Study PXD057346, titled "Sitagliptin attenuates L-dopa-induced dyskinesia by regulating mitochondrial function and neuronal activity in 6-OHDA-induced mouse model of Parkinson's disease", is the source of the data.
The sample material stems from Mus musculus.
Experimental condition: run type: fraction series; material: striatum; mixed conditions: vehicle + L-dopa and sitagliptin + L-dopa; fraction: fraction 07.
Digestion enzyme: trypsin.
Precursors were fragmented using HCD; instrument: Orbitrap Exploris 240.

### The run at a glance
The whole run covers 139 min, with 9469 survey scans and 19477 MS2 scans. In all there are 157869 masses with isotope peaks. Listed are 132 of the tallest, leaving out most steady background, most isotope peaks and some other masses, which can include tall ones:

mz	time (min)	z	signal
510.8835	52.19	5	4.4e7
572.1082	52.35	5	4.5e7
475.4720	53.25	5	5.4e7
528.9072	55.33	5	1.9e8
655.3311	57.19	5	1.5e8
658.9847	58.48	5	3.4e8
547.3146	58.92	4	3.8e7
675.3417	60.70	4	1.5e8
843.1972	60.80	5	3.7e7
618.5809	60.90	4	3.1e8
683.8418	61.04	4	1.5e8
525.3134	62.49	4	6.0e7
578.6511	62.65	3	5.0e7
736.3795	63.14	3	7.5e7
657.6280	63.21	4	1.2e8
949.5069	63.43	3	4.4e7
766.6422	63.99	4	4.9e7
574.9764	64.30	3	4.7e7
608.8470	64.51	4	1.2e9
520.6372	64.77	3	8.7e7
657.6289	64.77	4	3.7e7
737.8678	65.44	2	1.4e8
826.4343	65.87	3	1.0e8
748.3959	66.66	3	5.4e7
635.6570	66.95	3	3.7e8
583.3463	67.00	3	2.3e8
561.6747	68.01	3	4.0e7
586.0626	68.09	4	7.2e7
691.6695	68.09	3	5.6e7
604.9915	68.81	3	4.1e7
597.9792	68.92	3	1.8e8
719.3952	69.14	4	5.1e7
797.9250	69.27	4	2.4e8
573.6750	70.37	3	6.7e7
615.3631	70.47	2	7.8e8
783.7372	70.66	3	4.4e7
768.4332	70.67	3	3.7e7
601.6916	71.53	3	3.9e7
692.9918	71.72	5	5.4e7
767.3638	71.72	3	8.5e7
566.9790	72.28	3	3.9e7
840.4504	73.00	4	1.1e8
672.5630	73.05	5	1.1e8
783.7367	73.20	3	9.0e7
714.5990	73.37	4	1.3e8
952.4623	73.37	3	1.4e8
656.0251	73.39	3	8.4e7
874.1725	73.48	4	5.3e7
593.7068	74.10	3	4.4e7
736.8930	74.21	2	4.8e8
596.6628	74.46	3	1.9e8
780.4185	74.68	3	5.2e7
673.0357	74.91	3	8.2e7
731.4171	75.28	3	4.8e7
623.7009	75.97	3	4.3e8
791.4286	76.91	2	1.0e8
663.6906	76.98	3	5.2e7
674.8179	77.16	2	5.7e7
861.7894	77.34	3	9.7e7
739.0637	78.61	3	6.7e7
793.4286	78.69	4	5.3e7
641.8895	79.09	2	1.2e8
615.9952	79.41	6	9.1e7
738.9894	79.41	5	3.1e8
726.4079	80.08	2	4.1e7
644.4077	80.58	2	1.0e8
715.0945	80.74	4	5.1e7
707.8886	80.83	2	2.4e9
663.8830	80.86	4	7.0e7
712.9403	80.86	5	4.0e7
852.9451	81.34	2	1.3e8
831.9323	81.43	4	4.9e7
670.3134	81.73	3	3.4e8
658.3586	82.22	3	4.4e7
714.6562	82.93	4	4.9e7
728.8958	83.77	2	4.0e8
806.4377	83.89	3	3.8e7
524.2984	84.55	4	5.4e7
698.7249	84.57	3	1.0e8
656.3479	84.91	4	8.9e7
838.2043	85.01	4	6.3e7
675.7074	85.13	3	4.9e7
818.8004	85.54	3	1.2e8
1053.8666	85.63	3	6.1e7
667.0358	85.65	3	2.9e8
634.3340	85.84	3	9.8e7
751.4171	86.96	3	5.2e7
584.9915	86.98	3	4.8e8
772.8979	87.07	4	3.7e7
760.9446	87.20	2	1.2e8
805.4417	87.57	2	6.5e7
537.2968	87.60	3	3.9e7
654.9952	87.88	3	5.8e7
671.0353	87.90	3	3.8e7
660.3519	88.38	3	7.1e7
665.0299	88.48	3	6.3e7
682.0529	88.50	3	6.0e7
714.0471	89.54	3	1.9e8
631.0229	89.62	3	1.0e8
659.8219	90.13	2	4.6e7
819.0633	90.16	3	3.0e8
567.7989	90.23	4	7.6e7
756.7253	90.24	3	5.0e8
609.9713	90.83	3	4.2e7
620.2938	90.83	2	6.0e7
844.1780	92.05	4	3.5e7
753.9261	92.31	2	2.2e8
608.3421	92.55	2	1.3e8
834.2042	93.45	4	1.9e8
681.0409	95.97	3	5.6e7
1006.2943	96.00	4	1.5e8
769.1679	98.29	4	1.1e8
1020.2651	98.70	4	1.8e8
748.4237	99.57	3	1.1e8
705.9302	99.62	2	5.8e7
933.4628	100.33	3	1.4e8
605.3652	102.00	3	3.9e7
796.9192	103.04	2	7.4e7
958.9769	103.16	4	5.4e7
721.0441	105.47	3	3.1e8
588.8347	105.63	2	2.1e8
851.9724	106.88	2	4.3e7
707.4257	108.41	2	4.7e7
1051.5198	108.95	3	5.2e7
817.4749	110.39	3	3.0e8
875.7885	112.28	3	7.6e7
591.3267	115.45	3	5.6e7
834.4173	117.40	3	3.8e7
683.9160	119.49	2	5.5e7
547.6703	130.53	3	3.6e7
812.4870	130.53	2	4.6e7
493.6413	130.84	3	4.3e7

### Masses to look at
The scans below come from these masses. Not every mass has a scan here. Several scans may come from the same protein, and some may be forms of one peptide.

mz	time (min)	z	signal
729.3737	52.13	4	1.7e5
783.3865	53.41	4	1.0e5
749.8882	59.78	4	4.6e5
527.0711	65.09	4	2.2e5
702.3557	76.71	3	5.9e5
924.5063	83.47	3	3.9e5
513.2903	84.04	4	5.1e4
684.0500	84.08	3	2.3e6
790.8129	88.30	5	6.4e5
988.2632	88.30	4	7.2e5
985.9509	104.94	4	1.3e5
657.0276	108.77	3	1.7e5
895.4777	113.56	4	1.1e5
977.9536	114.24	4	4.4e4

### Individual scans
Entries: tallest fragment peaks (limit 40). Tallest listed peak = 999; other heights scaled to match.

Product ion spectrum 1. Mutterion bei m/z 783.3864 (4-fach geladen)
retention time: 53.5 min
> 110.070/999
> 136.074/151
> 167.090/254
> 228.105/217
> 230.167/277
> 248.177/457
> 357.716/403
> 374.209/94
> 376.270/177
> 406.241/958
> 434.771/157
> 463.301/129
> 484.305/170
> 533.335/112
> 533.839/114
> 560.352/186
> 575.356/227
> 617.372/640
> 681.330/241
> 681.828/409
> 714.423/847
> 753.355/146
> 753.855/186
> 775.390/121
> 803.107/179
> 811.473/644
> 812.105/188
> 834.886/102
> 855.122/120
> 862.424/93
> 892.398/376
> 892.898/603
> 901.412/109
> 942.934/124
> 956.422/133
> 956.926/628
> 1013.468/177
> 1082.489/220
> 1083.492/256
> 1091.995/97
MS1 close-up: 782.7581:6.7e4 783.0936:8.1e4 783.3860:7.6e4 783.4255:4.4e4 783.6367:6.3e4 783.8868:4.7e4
Candidates: {"[TMT6plex]-ESLSESRDLDGSYDQLTGHPPGPSK[TMT6plex]": 0.99}
Protein: a variant or close relative of A-type potassium channel modulatory protein KCNIP2 (Kcnip2, Q9JJ69)
Fragment annotation: 110.070 -> immonium H; 136.074 -> immonium Y; 230.167 -> tag ion; 357.716 -> y5++; 376.270 -> y1; 406.241 -> y6++; 463.301 -> y2; 560.352 -> y3; 617.372 -> y4; 681.330 -> b10++; 714.423 -> y5; 753.355 -> b12++; 753.855 -> b12++ isotope; 775.390 -> b5; 811.473 -> y6; 834.886 -> b13++; 862.424 -> b6; 892.398 -> b14++; 892.898 -> b14++ isotope; 956.422 -> b15++; 1083.492 -> b18-NH3++; 1091.995 -> b18++

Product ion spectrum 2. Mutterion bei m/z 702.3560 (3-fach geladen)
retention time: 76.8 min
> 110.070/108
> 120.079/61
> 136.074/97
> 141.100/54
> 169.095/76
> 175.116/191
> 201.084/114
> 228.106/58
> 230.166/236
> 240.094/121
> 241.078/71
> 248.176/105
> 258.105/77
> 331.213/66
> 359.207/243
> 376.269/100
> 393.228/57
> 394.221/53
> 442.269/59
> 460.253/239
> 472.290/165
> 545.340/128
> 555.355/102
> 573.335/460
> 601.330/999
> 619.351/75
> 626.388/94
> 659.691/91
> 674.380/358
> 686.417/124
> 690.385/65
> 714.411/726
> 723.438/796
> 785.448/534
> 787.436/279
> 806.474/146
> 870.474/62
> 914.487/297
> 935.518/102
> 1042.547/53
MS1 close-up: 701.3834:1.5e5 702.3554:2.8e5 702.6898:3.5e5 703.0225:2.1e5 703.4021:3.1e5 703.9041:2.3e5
Candidates: {"[TMT6plex]-EIEIAEQEM[Oxidation]PALM[Oxidation]ALR": 0.99}
Protein: Putative adenosylhomocysteinase 3 (Ahcyl2, Q68FL4)
Fragment annotation: 141.100 -> int(PA-CO); 169.095 -> int(PA); 175.116 -> y1; 201.084 -> int(AE); 230.166 -> tag ion; 240.094 -> int(EQ-H2O); 258.105 -> int(EQ); 331.213 -> a1; 359.207 -> b1; 394.221 -> y7++; 442.269 -> y4-CH4SO; 472.290 -> b2; 555.355 -> y5-CH4SO; 573.335 -> a3; 601.330 -> b3; 619.351 -> y5; 626.388 -> y6-CH4SO; 686.417 -> a4; 690.385 -> y6; 714.411 -> b4; 723.438 -> y7-CH4SO; 785.448 -> b5; 787.436 -> y7; 870.474 -> y8-CH4SO; 914.487 -> b6; 1042.547 -> b7

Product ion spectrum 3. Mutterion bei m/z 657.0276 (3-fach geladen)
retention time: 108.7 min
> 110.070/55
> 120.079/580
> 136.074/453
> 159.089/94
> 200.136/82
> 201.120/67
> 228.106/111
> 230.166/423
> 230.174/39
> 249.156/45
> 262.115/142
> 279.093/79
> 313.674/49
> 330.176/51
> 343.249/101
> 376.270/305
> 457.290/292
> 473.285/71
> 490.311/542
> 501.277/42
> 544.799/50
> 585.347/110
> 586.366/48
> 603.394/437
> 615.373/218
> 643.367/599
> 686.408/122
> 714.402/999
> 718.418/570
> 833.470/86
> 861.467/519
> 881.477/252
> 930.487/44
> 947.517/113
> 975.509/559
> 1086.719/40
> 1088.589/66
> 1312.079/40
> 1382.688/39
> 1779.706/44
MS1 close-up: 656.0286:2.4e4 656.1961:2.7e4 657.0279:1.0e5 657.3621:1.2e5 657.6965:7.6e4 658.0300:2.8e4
Candidates: {"[TMT6plex]-LNWAFNLYDLNK[TMT6plex]": 0.75, "[TMT6plex]-LNWAFNLYDINK[TMT6plex]": 0.20}
Mass alone cannot separate the I and L versions.
Protein: A-type potassium channel modulatory protein KCNIP2 (Kcnip2, Q9JJ69) (or a close relative)
Fragment annotation (first sequence): 120.079 -> immonium F; 136.074 -> immonium Y; 159.089 -> immonium W; 230.166 -> tag ion; 262.115 -> int(FN); 279.093 -> int(YD); 343.249 -> b1; 376.270 -> y1; 457.290 -> b2; 473.285 -> y2-NH3; 490.311 -> y2; 586.366 -> y3-NH3; 603.394 -> y3; 615.373 -> a3; 643.367 -> b3; 686.408 -> a4; 714.402 -> b4; 718.418 -> y4; 833.470 -> a5; 861.467 -> b5; 881.477 -> y5; 947.517 -> a6; 975.509 -> b6; 1088.589 -> b7

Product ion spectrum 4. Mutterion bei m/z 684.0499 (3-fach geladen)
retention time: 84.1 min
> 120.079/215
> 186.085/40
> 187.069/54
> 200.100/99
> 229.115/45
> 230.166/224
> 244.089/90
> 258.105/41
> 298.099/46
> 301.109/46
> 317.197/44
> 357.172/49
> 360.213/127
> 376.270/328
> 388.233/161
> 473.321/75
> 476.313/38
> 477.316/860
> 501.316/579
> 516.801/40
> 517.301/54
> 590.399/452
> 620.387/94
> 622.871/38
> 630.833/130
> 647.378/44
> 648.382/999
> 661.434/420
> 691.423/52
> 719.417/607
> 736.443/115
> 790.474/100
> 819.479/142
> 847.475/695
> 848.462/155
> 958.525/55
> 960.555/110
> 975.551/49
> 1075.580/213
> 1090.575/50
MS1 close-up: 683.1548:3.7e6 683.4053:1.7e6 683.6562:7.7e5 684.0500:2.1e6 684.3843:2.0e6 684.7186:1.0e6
Candidates: {"[TMT6plex]-SALFAQLN[Deamidated]QGEAITK[TMT6plex]": 0.99}
Protein: Adenylyl cyclase-associated protein 2 (Cap2, Q9CYT6)
Fragment annotation: 120.079 -> immonium F; 186.085 -> int(QG); 187.069 -> int(GE); 200.100 -> int(AQ); 229.115 -> int(LN[Deamidated]); 230.166 -> tag ion; 244.089 -> int(N[Deamidated]Q); 258.105 -> int(GEA); 301.109 -> int(N[Deamidated]QG); 317.197 -> b1; 357.172 -> int(QLN[Deamidated]); 376.270 -> y1; 388.233 -> b2; 473.321 -> a3; 477.316 -> y2; 501.316 -> b3; 590.399 -> y3; 620.387 -> a4; 648.382 -> b4; 661.434 -> y4; 691.423 -> a5; 719.417 -> b5; 790.474 -> y5; 819.479 -> a6; 847.475 -> b6; 958.525 -> y7-NH3; 960.555 -> b7; 975.551 -> y7; 1075.580 -> b8; 1090.575 -> y8

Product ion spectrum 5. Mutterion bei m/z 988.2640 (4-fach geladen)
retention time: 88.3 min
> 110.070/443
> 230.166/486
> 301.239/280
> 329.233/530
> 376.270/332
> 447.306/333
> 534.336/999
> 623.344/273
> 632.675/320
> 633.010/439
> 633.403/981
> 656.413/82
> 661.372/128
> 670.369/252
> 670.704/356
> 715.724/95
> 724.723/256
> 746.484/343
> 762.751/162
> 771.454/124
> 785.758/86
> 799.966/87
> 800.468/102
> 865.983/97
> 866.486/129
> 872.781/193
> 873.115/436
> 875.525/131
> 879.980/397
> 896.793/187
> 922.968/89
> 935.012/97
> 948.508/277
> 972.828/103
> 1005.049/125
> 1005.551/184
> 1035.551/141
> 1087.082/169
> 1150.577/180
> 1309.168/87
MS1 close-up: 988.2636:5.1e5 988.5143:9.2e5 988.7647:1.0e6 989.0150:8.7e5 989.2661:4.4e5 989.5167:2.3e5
Candidates: {"[TMT6plex]-VPTISINK[TMT6plex]TEGC[Carbamidomethyl]HLYLSEDALDC[Carbamidomethyl]EIVSAK[TMT6plex]": 0.99}
Protein: Adenylyl cyclase-associated protein 2 (Cap2, Q9CYT6)
Fragment annotation: 110.070 -> immonium H; 230.166 -> tag ion; 301.239 -> a1; 329.233 -> b1; 376.270 -> y1; 447.306 -> y2; 534.336 -> y3; 632.675 -> b13+++; 633.010 -> b13+++ isotope; 633.403 -> y4; 656.413 -> b8++; 670.369 -> b14+++; 670.704 -> b14+++ isotope; 724.723 -> b15+++; 746.484 -> y5; 771.454 -> b10++; 799.966 -> b11++; 800.468 -> b11++ isotope; 872.781 -> b19+++; 873.115 -> b19+++ isotope; 875.525 -> y6; 879.980 -> b12++; 948.508 -> b13++; 1005.049 -> b14++; 1005.551 -> b14++ isotope; 1035.551 -> y7; 1150.577 -> y8

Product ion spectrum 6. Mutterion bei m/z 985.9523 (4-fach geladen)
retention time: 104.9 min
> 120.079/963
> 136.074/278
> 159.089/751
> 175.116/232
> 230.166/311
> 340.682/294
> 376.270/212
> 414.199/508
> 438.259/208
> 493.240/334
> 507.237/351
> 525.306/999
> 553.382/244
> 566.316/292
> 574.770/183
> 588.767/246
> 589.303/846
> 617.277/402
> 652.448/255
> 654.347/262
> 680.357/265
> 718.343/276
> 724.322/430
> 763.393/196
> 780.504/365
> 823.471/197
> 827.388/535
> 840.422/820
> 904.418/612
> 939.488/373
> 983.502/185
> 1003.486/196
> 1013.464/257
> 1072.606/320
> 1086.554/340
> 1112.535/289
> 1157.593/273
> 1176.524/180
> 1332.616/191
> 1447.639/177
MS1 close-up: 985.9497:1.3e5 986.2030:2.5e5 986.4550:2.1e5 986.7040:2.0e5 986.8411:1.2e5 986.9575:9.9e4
Candidates: {"[TMT6plex]-HAQGGM[Oxidation]WYGVDINNENIADNFQAFVWEPAM[Oxidation]VR": 0.90}
Protein: T-complex protein 1 subunit eta (Cct7, P80313)
Fragment annotation: 120.079 -> immonium F; 136.074 -> immonium Y; 159.089 -> immonium W; 175.116 -> y1; 230.166 -> tag ion; 340.682 -> b5++; 414.199 -> b6++; 438.259 -> b2; 493.240 -> y8-H2O++; 507.237 -> b7++; 525.306 -> y5-CH4SO; 566.316 -> b3; 588.767 -> b8++; 589.303 -> y5; 617.277 -> b9++; 654.347 -> y6-CH4SO; 680.357 -> b5; 718.343 -> y6; 724.322 -> b11++; 763.393 -> b6-CH4SO; 827.388 -> b6; 840.422 -> y7-CH4SO; 904.418 -> y7; 939.488 -> y8-CH4SO; 1003.486 -> y8; 1013.464 -> b7; 1086.554 -> y9-CH4SO; 1112.535 -> b8-CH4SO; 1157.593 -> y10-CH4SO; 1176.524 -> b8; 1332.616 -> b10; 1447.639 -> b11

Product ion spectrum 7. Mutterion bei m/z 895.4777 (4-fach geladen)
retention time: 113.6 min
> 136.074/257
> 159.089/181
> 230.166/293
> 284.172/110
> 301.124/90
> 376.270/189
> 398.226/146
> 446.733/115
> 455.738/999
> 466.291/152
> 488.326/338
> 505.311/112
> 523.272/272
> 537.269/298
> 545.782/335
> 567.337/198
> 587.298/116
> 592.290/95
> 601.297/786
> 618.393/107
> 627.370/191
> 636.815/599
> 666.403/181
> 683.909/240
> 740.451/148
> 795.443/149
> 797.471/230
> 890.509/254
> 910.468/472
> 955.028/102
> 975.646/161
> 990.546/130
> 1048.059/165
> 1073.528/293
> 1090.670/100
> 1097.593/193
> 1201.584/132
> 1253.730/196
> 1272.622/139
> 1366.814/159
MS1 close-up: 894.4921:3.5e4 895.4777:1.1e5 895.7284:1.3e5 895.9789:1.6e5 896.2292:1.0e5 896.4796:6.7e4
Candidates: {"[TMT6plex]-VHTVEDYQAIVDAEWNILYDK[TMT6plex]LEK[TMT6plex]": 0.99}
Protein: T-complex protein 1 subunit eta (Cct7, P80313)
Fragment annotation: 136.074 -> immonium Y; 159.089 -> immonium W; 230.166 -> tag ion; 284.172 -> b3++; 301.124 -> int(WN); 376.270 -> y1; 398.226 -> b5++; 446.733 -> b6-H2O++; 455.738 -> b6++; 466.291 -> b2; 488.326 -> y4++; 505.311 -> y2; 537.269 -> b7++; 567.337 -> b3; 592.290 -> b8-H2O++; 601.297 -> b8++; 618.393 -> y3; 627.370 -> y6++; 636.815 -> b9++; 666.403 -> b4; 683.909 -> y7++; 740.451 -> y8++; 795.443 -> b5; 797.471 -> y9++; 890.509 -> y10++; 910.468 -> b6; 955.028 -> y11++; 975.646 -> y4; 990.546 -> y12++; 1048.059 -> y13++; 1073.528 -> b7; 1090.670 -> y5; 1097.593 -> y14++; 1201.584 -> b8; 1253.730 -> y6; 1272.622 -> b9; 1366.814 -> y7

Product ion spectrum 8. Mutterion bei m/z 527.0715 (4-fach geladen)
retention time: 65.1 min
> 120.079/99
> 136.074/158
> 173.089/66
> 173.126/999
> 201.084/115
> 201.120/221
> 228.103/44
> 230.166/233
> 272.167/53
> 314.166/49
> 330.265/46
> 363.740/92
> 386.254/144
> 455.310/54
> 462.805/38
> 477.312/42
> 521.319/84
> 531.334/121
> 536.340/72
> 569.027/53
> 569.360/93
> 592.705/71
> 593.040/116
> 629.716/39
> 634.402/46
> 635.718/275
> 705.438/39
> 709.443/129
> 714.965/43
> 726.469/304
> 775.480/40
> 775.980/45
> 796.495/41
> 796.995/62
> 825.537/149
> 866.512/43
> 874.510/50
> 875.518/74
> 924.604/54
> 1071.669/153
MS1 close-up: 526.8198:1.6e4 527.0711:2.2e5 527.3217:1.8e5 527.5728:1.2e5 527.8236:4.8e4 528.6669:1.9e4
Candidates: {"TVEALYK[TMT6plex]FVVPK[TMT6plex]PR": 0.99}
Protein: Solute carrier family 25 member 3 (Slc25a3, Q8VEM8)
Fragment annotation: 120.079 -> immonium F; 136.074 -> immonium Y; 173.089 -> int(EA-CO); 173.126 -> a2; 201.084 -> int(EA); 201.120 -> b2; 230.166 -> tag ion; 272.167 -> y2; 314.166 -> int(EAL); 363.740 -> y4++; 455.310 -> int(PK[TMT6plex]); 462.805 -> y6++; 521.319 -> int(YK[TMT6plex]); 531.334 -> y9+++; 536.340 -> y7++; 569.027 -> y10+++; 569.360 -> y10+++ isotope; 592.705 -> y11+++; 593.040 -> y11+++ isotope; 634.402 -> int(LYK[TMT6plex]); 635.718 -> y12+++; 705.438 -> int(ALYK[TMT6plex]); 709.443 -> y4-NH3; 714.965 -> y8++; 726.469 -> y4; 796.495 -> y9++; 796.995 -> y9++ isotope; 825.537 -> y5; 924.604 -> y6; 1071.669 -> y7

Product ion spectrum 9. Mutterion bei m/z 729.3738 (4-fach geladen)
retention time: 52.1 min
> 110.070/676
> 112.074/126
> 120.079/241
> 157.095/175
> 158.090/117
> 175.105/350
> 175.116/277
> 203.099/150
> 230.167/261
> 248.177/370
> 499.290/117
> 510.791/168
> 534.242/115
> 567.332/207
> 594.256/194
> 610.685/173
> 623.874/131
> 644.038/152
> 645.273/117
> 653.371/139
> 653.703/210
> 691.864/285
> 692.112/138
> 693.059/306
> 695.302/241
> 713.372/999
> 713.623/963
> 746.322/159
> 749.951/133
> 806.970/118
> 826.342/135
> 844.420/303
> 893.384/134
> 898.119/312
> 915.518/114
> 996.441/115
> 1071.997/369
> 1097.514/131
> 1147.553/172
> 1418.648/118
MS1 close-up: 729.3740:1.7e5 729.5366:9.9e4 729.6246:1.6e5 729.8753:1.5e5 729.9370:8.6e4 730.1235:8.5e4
Candidates: {"[TMT6plex]-AK[TMT6plex]TC[Carbamidomethyl]TIILRGGAEQFM[Oxidation]EETER": 0.90}
Protein: T-complex protein 1 subunit eta (Cct7, P80313)
Fragment annotation: 120.079 -> immonium F; 158.090 -> y1-NH3; 175.116 -> y1; 230.167 -> tag ion; 510.791 -> b5++; 534.242 -> y4; 567.332 -> b6++; 610.685 -> b13+++; 623.874 -> b7++; 645.273 -> y5-H2O; 653.371 -> b14+++; 653.703 -> b14+++ isotope; 713.372 -> parent-CH4SO++++; 713.623 -> parent-CH4SO++++ isotope; 746.322 -> y6-CH4SO; 749.951 -> b9-NH3++; 806.970 -> b11-NH3++; 893.384 -> y7-CH4SO; 915.518 -> b13++

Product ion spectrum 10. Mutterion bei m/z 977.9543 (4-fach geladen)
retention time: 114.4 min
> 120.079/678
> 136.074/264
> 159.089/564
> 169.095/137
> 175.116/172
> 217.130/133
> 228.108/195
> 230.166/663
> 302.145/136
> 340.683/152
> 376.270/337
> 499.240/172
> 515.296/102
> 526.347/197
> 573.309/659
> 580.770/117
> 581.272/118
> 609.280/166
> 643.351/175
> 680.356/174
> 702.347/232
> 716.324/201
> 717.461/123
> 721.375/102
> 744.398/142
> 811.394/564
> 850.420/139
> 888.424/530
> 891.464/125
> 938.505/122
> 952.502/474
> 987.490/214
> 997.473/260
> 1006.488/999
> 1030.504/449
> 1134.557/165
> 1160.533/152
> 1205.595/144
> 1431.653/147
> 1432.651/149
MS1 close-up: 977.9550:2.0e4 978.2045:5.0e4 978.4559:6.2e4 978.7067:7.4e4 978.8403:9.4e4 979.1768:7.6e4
Compared with scan 6, this peptide measures about 31.99 Da lighter. Shared peaks include that scan's b5, b5++ and y1.
Candidates: {"[TMT6plex]-HAQGGMWYGVDINNENIADNFQAFVWEPAMVR": 0.90}
Protein: T-complex protein 1 subunit eta (Cct7, P80313)
Fragment annotation: 120.079 -> immonium F; 136.074 -> immonium Y; 159.089 -> immonium W; 169.095 -> int(PA); 175.116 -> y1; 230.166 -> tag ion; 340.683 -> b5++; 499.240 -> b7++; 573.309 -> y5; 580.770 -> b8++; 581.272 -> b8++ isotope; 609.280 -> b9++; 680.356 -> b5; 702.347 -> y6; 716.324 -> b11++; 811.394 -> b6; 888.424 -> y7; 987.490 -> y8; 997.473 -> b7; 1134.557 -> y9; 1160.533 -> b8; 1205.595 -> y10; 1431.653 -> b11; 1432.651 -> b11 isotope

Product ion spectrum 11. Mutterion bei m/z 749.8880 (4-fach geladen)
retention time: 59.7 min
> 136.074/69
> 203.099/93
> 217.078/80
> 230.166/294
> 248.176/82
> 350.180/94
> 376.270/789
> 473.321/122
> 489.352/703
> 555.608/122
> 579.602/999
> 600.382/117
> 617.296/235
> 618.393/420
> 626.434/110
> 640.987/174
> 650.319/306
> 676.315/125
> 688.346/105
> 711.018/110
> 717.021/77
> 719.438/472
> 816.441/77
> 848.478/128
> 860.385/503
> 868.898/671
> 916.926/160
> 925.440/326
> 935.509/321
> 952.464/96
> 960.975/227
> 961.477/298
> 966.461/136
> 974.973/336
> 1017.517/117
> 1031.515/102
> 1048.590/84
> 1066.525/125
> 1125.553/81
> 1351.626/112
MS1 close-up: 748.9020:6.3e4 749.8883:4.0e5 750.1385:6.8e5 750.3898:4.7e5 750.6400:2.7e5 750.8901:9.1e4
Candidates: {"[TMT6plex]-W[Oxidation]RVEYQEDRNDLVISETELK[TMT6plex]": 0.70, "another sequence or form": 0.30}
Protein: Adenylyl cyclase-associated protein 2 (Cap2, Q9CYT6), if the peptide is right
Fragment annotation: 136.074 -> immonium Y; 217.078 -> int(SE); 230.166 -> tag ion; 376.270 -> y1; 489.352 -> y2; 579.602 -> b11+++; 600.382 -> y3-H2O; 617.296 -> b12+++; 618.393 -> y3; 650.319 -> b13+++; 676.315 -> b8++; 717.021 -> b15+++; 719.438 -> y4; 816.441 -> b4; 848.478 -> y5; 860.385 -> b11-NH3++; 868.898 -> b11++; 916.926 -> b12-NH3++; 925.440 -> b12++; 935.509 -> y6; 966.461 -> b13-NH3++; 974.973 -> b13++; 1031.515 -> b14++; 1048.590 -> y7; 1066.525 -> b15-NH3++; 1351.626 -> b8

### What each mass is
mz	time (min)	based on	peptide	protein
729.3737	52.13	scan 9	[TMT6plex]-AK[TMT6plex]TC[Carbamidomethyl]TIILRGGAEQFM[Oxidation]EETER	Cct7
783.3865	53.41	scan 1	[TMT6plex]-ESLSESRDLDGSYDQLTGHPPGPSK[TMT6plex]	a variant or close relative of Kcnip2
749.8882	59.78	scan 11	[TMT6plex]-W[Oxidation]RVEYQEDRNDLVISETELK[TMT6plex] (uncertain)	Cap2, if the peptide is right
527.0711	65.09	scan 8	TVEALYK[TMT6plex]FVVPK[TMT6plex]PR	Slc25a3
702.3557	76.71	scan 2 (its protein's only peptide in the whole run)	[TMT6plex]-EIEIAEQEM[Oxidation]PALM[Oxidation]ALR	Ahcyl2 (rests on one peptide)
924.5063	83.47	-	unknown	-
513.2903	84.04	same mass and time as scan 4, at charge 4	[TMT6plex]-SALFAQLN[Deamidated]QGEAITK[TMT6plex]	Cap2
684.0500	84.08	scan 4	[TMT6plex]-SALFAQLN[Deamidated]QGEAITK[TMT6plex]	Cap2
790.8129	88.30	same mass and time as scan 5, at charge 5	[TMT6plex]-VPTISINK[TMT6plex]TEGC[Carbamidomethyl]HLYLSEDALDC[Carbamidomethyl]EIVSAK[TMT6plex]	Cap2
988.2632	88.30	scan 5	[TMT6plex]-VPTISINK[TMT6plex]TEGC[Carbamidomethyl]HLYLSEDALDC[Carbamidomethyl]EIVSAK[TMT6plex]	Cap2
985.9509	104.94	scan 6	[TMT6plex]-HAQGGM[Oxidation]WYGVDINNENIADNFQAFVWEPAM[Oxidation]VR	Cct7
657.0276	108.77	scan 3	[TMT6plex]-LNWAFNLYDLNK[TMT6plex] (I or L uncertain)	Kcnip2 (or a close relative)
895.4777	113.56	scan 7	[TMT6plex]-VHTVEDYQAIVDAEWNILYDK[TMT6plex]LEK[TMT6plex]	Cct7
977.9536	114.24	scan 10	[TMT6plex]-HAQGGMWYGVDINNENIADNFQAFVWEPAMVR	Cct7

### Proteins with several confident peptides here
- Scans 1 and 3: 2 peptides of A-type potassium channel modulatory protein KCNIP2 (Kcnip2, Q9JJ69) or of its close relatives.
- Scans 4 and 5: 2 peptides of Adenylyl cyclase-associated protein 2 (Cap2, Q9CYT6). These scans cover residues 261-275 and 407-435 of its 476 residues. Scan 11 may belong here too.
- Scans 6, 7, 9 and 10: 3 peptides of T-complex protein 1 subunit eta (Cct7, P80313). These scans cover residues 257-280, 367-387 and 468-499 of its 544 residues.